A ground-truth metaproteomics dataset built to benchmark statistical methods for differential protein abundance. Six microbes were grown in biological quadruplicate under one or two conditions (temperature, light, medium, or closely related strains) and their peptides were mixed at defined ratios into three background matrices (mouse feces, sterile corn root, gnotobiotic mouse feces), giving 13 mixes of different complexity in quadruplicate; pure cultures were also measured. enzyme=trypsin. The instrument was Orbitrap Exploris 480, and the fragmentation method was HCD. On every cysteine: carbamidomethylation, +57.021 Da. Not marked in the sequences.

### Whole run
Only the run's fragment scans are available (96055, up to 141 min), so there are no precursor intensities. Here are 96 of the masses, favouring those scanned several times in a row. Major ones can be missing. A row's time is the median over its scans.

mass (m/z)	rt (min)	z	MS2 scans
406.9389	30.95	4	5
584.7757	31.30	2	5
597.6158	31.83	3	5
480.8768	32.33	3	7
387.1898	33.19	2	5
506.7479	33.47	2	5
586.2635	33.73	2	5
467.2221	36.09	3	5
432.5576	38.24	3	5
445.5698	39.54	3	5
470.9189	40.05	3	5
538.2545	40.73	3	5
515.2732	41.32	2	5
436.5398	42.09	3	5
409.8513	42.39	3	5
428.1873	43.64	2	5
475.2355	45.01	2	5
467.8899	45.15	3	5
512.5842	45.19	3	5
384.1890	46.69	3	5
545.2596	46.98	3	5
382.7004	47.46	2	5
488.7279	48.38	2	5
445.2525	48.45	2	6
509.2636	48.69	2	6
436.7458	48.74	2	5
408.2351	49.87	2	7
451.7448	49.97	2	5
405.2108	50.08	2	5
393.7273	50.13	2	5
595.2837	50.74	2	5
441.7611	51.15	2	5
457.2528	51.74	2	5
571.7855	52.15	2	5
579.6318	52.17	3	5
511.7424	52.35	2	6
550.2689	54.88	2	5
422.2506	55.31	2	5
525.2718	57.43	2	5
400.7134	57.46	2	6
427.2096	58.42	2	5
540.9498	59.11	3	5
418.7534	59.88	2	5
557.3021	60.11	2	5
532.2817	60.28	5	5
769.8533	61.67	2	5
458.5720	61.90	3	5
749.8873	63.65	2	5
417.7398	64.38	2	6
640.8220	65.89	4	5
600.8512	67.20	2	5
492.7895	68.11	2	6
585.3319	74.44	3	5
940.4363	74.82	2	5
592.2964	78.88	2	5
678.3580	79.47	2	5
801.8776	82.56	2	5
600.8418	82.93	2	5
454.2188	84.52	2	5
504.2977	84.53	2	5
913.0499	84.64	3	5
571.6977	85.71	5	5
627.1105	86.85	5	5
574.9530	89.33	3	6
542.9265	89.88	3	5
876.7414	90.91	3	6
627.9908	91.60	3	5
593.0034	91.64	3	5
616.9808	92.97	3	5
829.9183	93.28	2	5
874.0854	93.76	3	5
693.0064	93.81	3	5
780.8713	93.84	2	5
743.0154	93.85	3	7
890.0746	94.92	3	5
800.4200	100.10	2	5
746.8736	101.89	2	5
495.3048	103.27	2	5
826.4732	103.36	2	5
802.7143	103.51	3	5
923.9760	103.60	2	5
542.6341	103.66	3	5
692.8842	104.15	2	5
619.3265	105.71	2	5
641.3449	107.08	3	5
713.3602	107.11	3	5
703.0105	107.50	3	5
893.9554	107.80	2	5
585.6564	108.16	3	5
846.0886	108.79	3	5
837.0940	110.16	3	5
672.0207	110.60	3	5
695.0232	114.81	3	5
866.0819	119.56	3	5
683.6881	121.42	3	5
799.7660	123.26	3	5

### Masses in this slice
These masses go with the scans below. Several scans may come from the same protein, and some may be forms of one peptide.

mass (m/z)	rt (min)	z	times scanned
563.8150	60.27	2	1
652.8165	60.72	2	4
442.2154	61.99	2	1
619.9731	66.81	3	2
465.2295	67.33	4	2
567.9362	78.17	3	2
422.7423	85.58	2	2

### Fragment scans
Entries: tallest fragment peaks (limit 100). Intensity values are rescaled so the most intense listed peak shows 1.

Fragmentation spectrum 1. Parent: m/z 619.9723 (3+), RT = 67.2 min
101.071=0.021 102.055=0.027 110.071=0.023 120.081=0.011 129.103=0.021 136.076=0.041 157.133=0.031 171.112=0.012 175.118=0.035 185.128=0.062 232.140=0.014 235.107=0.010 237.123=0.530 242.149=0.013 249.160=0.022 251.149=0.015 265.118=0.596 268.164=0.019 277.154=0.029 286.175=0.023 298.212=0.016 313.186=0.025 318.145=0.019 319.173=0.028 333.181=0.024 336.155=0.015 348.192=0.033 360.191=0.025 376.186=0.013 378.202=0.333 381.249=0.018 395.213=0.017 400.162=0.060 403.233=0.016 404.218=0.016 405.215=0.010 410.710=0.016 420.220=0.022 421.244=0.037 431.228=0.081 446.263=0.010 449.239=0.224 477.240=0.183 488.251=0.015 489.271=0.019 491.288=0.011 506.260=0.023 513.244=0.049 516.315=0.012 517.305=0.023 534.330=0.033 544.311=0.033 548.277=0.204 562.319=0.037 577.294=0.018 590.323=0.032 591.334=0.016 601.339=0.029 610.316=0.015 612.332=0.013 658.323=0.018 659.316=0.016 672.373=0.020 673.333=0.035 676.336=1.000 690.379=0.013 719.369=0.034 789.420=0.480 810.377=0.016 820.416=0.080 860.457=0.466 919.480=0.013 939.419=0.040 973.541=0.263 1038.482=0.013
Assigned peaks: 820.416 [y7] | 400.162 [b3] | 513.244 [b4] | 939.419 [b8] | 673.333 [y12(2+)] | 175.118 [y1] | 719.369 [y6] | 590.323 [y5] | 102.055 [E immonium] | 360.191 [y6(2+)] | 110.071 [H immonium] | 489.271 [y4] | 410.710 [y7(2+)] | 810.377 [b7] | 919.480 [y8] | 1038.482 [b9] | 120.081 [F immonium] | 235.107 [a2]
Candidate: DFHIPAEEVTETEGKR (probable)
Probable second peptide in the scan: TYLALGAAGTSGR (2+, m/z 619.33): 232.140 [y2] | 265.118 [b2] | 319.173 [y3] | 378.202 [b3] | 420.220 [y4] | 449.239 [b4] | 477.240 [y5] | 548.277 [y6] | 562.319 [b5] | 676.336 [y8] | 690.379 [b7] | 789.420 [y9] | 860.457 [y10] | 973.541 [y11]

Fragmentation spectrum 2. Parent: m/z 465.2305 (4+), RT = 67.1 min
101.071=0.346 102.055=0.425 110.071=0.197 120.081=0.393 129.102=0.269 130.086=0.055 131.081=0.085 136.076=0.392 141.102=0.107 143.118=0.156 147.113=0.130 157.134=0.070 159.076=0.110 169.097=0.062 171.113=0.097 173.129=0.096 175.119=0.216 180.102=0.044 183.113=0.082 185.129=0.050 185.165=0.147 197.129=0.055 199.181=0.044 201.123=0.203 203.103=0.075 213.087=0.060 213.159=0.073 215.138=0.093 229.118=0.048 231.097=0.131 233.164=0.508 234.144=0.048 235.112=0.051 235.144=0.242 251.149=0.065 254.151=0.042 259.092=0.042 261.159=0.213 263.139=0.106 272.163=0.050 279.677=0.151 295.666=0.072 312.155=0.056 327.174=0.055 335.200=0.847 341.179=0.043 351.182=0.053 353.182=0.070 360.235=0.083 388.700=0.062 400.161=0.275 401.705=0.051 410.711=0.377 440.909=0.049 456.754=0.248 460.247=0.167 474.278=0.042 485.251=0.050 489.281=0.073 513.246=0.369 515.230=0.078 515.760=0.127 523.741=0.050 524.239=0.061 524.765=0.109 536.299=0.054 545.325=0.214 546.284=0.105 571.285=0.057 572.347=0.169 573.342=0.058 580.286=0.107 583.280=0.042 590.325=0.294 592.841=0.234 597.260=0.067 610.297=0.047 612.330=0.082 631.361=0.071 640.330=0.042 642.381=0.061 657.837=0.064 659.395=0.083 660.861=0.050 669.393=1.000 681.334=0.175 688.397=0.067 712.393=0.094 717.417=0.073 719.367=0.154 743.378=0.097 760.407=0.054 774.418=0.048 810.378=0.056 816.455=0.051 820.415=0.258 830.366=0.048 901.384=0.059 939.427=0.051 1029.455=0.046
Same neutral mass as scan 1, at another charge and at about the same time. Recurring here: that scan's b7, b8, y1, y4, y5, y6, y7 and y7(2+).
Assigned peaks: 102.055 [E immonium] | 120.081 [F immonium] | 410.711 [y7(2+)] | 513.246 [b4] | 590.325 [y5] | 400.161 [b3] | 820.415 [y7] | 175.119 [y1] | 110.071 [H immonium] | 681.334 [b6] | 460.247 [y8(2+)] | 719.367 [y6] | 515.760 [y9-H2O(2+)] | 524.765 [y9(2+)] | 580.286 [y10-H2O(2+)] | 360.235 [y3] | 489.281 [y4] | 295.666 [y5(2+)] | 810.378 [b7] | 351.182 [y6-H2O(2+)] | 401.705 [y7-H2O(2+)] | 939.427 [b8] | 485.251 [a4] | 610.297 [b5]
Candidate: DFHIPAEEVTETEGKR (confident)

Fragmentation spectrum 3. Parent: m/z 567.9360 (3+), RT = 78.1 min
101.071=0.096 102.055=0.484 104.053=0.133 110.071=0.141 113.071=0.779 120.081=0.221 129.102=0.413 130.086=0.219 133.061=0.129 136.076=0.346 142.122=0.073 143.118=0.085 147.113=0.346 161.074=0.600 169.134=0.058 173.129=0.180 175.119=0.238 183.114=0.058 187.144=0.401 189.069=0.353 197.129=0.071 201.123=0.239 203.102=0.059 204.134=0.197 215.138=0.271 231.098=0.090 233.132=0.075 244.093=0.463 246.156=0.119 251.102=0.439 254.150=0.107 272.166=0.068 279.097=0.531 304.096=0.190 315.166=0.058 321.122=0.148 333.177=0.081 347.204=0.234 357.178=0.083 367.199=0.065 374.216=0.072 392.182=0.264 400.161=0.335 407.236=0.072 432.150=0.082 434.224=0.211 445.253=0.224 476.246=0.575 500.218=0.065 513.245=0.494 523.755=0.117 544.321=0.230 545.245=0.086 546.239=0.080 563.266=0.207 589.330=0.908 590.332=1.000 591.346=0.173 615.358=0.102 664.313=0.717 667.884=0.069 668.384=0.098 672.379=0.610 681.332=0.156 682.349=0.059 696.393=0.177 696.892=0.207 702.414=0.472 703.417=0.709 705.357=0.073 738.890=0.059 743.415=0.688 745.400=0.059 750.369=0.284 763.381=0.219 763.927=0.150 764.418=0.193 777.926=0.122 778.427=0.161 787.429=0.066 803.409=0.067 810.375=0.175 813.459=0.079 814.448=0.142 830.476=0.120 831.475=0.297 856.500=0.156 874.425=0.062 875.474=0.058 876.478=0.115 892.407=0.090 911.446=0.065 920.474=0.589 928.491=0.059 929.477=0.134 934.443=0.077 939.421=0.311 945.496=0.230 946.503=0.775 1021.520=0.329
Against scan 2, this peptide measures about 156.11 Da lighter. Recurring here: that scan's b3, b4, b6, b7 and b8. Shifted by that mass: that scan's y3 to 204.134 (y2 here), y4 to 333.177 (y3 here), y5 to 434.224 (y4 here), y6 to 563.266 (y5 here), y7 to 664.313 (y6 here).
Assigned peaks: 664.313 [y6] | 513.245 [b4] | 102.055 [E immonium] | 129.102 [y1-H2O] | 147.113 [y1] | 400.161 [b3] | 939.421 [b8] | 120.081 [F immonium] | 130.086 [y1-NH3] | 763.381 [y7] | 434.224 [y4] | 563.266 [y5] | 204.134 [y2] | 810.375 [b7] | 681.332 [b6] | 110.071 [H immonium] | 333.177 [y3] | 546.239 [y5-NH3] | 315.166 [y3-H2O]
Candidate: DFHIPAEEVTETEGK (confident)
Probable second peptide in the scan: GMDQLLETAR (2+, m/z 567.28): 175.119 [y1] | 189.069 [b2] | 246.156 [y2] | 304.096 [b3] | 347.204 [y3] | 432.150 [b4] | 476.246 [y4] | 589.330 [y5] | 702.414 [y6] | 830.476 [y7] | 945.496 [y8]

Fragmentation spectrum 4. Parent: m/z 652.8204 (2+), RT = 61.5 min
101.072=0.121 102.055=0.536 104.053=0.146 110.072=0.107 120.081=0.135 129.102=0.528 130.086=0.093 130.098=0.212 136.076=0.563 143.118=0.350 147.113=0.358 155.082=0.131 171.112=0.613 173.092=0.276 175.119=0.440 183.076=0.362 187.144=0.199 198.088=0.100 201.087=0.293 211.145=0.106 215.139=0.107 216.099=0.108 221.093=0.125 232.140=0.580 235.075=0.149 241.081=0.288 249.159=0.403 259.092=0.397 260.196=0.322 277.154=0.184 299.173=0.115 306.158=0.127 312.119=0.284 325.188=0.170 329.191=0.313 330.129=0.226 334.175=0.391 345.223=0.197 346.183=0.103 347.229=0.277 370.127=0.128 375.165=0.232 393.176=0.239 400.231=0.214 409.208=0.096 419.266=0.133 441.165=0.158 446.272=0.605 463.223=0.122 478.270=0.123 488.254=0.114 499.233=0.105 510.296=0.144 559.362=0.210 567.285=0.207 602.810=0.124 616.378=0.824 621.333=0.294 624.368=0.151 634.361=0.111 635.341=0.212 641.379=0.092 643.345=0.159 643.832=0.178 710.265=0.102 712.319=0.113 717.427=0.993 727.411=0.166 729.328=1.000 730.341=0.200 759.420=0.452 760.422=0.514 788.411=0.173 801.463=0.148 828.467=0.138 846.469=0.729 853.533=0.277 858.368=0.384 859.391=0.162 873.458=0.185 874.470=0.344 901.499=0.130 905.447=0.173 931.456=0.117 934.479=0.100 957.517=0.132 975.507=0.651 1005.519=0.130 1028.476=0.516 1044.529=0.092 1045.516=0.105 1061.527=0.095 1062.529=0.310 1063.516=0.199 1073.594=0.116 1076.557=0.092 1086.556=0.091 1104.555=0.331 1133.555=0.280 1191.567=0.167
Assigned peaks: 717.427 [y7] | 616.378 [y6] | 846.469 [y8] | 975.507 [y9] | 446.272 [y4] | 232.140 [y2] | 102.055 [a1] | 175.119 [y1] | 183.076 [b2-H2O] | 1104.555 [y10] | 201.087 [b2] | 312.119 [b3-H2O] | 173.092 [a2] | 330.129 [b3] | 559.362 [y5] | 345.223 [y3] | 441.165 [b4-H2O] | 828.467 [y8-H2O] | 488.254 [y9(2+)] | 1086.556 [y10-H2O]
Candidate: EAEEETGLTIGR (confident)
Probable second peptide in the scan: IYGIEPGNDGNR (2+, m/z 652.81): 277.154 [b2] | 334.175 [b3] | 346.183 [y3] | 729.328 [y7] | 858.368 [y8] | 1028.476 [y10]

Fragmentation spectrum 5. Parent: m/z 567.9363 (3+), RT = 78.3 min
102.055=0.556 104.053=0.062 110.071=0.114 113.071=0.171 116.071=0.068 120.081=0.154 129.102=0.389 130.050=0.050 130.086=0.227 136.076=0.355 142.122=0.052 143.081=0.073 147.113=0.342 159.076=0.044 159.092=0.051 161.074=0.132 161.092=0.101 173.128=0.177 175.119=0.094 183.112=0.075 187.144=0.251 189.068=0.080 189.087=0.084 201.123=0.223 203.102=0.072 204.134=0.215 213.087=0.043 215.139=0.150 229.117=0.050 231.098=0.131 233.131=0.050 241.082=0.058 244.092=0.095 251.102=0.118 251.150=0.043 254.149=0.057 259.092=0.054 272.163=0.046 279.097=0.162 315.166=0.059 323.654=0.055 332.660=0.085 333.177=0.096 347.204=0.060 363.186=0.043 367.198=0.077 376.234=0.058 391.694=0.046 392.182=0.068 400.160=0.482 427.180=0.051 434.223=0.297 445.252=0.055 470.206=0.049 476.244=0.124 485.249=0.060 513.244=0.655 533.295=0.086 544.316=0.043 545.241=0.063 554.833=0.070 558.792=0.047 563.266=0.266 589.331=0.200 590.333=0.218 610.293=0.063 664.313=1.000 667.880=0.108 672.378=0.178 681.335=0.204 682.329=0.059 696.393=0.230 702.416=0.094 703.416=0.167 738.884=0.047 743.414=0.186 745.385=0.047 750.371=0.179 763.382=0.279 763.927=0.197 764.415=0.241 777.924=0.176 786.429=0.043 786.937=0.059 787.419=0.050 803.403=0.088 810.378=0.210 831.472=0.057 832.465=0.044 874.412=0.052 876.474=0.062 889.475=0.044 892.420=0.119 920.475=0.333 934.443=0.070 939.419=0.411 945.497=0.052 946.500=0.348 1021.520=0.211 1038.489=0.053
The same precursor as scan 3 and at about the same time. The peaks in common include scan 3's b8, y1, y2, y3, y4, y5, y6 and y7.
Assigned peaks: 664.313 [y6] | 513.244 [b4] | 102.055 [E immonium] | 400.160 [b3] | 939.419 [b8] | 129.102 [y1-H2O] | 147.113 [y1] | 434.223 [y4] | 763.382 [y7] | 563.266 [y5] | 130.086 [y1-NH3] | 204.134 [y2] | 810.378 [b7] | 681.335 [b6] | 120.081 [F immonium] | 892.420 [y8] | 110.071 [H immonium] | 333.177 [y3] | 332.660 [y6(2+)] | 610.293 [b5] | 485.249 [a4] | 315.166 [y3-H2O] | 323.654 [y6-H2O(2+)] | 1038.489 [b9] | 874.412 [y8-H2O] | 427.180 [internal PAEE]
Candidate: DFHIPAEEVTETEGK (confident)
Probable second peptide in the scan: GMDQLLETAR (2+, m/z 567.28): 175.119 [y1] | 189.068 [b2] | 347.204 [y3] | 476.244 [y4] | 545.241 [b5] | 589.331 [y5] | 702.416 [y6] | 945.497 [y8]

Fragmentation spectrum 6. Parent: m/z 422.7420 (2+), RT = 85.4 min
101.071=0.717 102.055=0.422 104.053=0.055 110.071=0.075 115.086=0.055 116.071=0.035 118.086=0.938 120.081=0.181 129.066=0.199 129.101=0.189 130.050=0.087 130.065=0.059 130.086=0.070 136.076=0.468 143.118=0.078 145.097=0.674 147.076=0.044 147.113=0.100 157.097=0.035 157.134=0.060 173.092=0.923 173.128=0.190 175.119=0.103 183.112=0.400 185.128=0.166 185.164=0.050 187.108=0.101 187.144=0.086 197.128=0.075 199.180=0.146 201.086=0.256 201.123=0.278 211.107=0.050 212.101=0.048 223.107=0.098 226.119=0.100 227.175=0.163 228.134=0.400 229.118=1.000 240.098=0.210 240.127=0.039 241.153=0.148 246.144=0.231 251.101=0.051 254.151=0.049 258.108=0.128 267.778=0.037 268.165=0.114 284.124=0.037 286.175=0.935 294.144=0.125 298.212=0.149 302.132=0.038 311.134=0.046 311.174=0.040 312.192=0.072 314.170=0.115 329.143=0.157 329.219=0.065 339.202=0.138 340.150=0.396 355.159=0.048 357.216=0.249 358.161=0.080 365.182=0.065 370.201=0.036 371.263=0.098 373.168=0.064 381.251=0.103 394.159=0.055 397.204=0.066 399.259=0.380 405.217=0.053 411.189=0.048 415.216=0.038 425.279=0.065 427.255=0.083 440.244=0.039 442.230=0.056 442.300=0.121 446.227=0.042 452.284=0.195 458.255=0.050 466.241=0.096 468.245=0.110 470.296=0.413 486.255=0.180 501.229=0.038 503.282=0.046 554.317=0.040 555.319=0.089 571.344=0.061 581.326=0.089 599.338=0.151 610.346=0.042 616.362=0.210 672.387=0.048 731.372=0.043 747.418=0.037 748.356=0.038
Assigned peaks: 229.118 [y2-NH3] | 118.086 [y1] | 286.175 [b3] | 173.092 [b2] | 101.071 [Q immonium] | 145.097 [a2] | 102.055 [E immonium] | 470.296 [b5] | 228.134 [y2-H2O] | 399.259 [b4] | 246.144 [y2] | 452.284 [b5-H2O] | 329.143 [internal AEQ] | 599.338 [b6] | 298.212 [internal ALL] | 442.300 [a5] | 314.170 [internal LAE] | 268.165 [b3-H2O] | 381.251 [b4-H2O] | 371.263 [a4] | 581.326 [b6-H2O] | 427.255 [internal LLAE] | 358.161 [y3-NH3] | 571.344 [a6] | 442.230 [internal LAEQ] | 672.387 [y6] | 311.134 [internal AEQ-H2O] | 446.227 [y4]
Candidate: TALLAEQV (confident)

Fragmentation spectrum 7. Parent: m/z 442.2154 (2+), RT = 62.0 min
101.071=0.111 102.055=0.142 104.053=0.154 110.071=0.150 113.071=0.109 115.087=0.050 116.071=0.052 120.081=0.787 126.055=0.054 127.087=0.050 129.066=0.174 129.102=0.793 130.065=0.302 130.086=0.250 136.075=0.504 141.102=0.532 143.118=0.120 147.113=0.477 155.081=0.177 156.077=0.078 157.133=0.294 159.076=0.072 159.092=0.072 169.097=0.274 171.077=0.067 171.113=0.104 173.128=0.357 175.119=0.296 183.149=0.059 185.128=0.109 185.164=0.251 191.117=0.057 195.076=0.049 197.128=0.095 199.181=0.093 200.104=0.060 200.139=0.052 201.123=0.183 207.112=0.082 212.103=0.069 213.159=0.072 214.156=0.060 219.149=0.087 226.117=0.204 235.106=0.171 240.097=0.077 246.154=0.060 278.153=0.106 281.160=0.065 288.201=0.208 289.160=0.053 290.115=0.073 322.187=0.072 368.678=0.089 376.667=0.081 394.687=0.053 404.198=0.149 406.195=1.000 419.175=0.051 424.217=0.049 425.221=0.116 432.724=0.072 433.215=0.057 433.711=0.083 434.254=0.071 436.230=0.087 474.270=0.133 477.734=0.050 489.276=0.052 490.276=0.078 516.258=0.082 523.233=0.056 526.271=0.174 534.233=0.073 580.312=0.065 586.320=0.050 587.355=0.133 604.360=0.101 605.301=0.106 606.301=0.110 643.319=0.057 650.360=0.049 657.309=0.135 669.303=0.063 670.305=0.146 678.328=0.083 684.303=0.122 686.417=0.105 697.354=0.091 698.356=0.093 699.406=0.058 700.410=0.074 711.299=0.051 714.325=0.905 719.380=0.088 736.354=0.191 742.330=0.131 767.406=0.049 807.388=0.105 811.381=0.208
Assigned peaks: 406.195 [y7(2+)] | 714.325 [y6] | 129.102 [y1-H2O] | 120.081 [F immonium] | 141.102 [a2] | 147.113 [y1] | 169.097 [b2] | 130.086 [y1-NH3] | 811.381 [y7] | 226.117 [b3] | 526.271 [y4] | 104.053 [M immonium] | 657.309 [y5] | 425.221 [y3] | 278.153 [y2] | 290.115 [internal GMT] | 534.233 [internal PGMTF]
Candidate: APGMTFMK picked at isotope +1 (probable)

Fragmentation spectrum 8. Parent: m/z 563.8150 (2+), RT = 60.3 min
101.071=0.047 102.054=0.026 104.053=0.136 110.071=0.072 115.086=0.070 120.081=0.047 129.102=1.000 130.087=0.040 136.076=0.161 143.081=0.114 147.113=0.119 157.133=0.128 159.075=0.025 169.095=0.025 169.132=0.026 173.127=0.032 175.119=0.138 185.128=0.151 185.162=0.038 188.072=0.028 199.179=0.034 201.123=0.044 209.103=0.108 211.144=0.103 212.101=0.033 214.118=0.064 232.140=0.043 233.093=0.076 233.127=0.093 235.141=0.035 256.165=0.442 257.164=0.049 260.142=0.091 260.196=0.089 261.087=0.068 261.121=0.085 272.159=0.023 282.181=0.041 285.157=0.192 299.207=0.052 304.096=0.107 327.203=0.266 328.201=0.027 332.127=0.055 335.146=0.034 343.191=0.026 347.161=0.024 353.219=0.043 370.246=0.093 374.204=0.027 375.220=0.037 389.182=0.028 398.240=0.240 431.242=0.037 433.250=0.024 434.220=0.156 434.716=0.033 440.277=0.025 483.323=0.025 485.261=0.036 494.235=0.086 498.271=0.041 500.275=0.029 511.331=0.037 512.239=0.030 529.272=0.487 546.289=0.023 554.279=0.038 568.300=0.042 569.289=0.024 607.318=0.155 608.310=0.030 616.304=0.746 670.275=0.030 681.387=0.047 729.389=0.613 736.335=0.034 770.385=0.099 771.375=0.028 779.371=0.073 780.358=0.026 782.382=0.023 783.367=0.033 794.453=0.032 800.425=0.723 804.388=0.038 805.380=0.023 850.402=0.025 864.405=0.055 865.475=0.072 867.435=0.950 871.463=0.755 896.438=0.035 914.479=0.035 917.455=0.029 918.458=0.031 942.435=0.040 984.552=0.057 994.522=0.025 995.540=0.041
Assigned peaks: 871.463 [y9] | 616.304 [y6] | 800.425 [y8] | 729.389 [y7] | 529.272 [y5] | 256.165 [b3] | 327.203 [b4] | 398.240 [b5] | 185.128 [internal AI] | 157.133 [internal AI-CO] | 143.081 [b2] | 370.246 [a5] | 115.086 [a2] | 984.552 [y10] | 299.207 [a4] | 201.123 [internal LS] | 232.140 [y2] | 173.127 [internal LS-CO] | 102.054 [E immonium] | 169.095 [internal PA] | 272.159 [internal ALS]
Candidate: AAIAALSPAERG (confident)

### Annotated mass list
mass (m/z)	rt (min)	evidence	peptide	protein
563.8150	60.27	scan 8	AAIAALSPAERG	MutT/nudix family protein (Q1MG40)
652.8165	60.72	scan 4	EAEEETGLTIGR	MutT/nudix family protein (Q1MG40)
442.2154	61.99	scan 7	APGMTFMK picked at isotope +1	cyoBp11
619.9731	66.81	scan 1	DFHIPAEEVTETEGKR	cyoBp11
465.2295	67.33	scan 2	DFHIPAEEVTETEGKR	cyoBp11
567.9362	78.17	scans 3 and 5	DFHIPAEEVTETEGK	cyoBp11
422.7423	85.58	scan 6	TALLAEQV	cyoBp11

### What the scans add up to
- Scans 1, 2, 3, 5, 6 and 7: 4 peptides of Ubiquinol oxidase polypeptide I (cyoBp11, Q1M6Z6, Rhizobium johnstonii). These scans cover residues 227-234 and 644-667 of its 667 residues.
- Scans 4 and 8: 2 peptides of MutT/nudix family protein (RL2595, Q1MG40, Rhizobium johnstonii). These scans cover residues 57-68 and 129-140 of its 140 residues.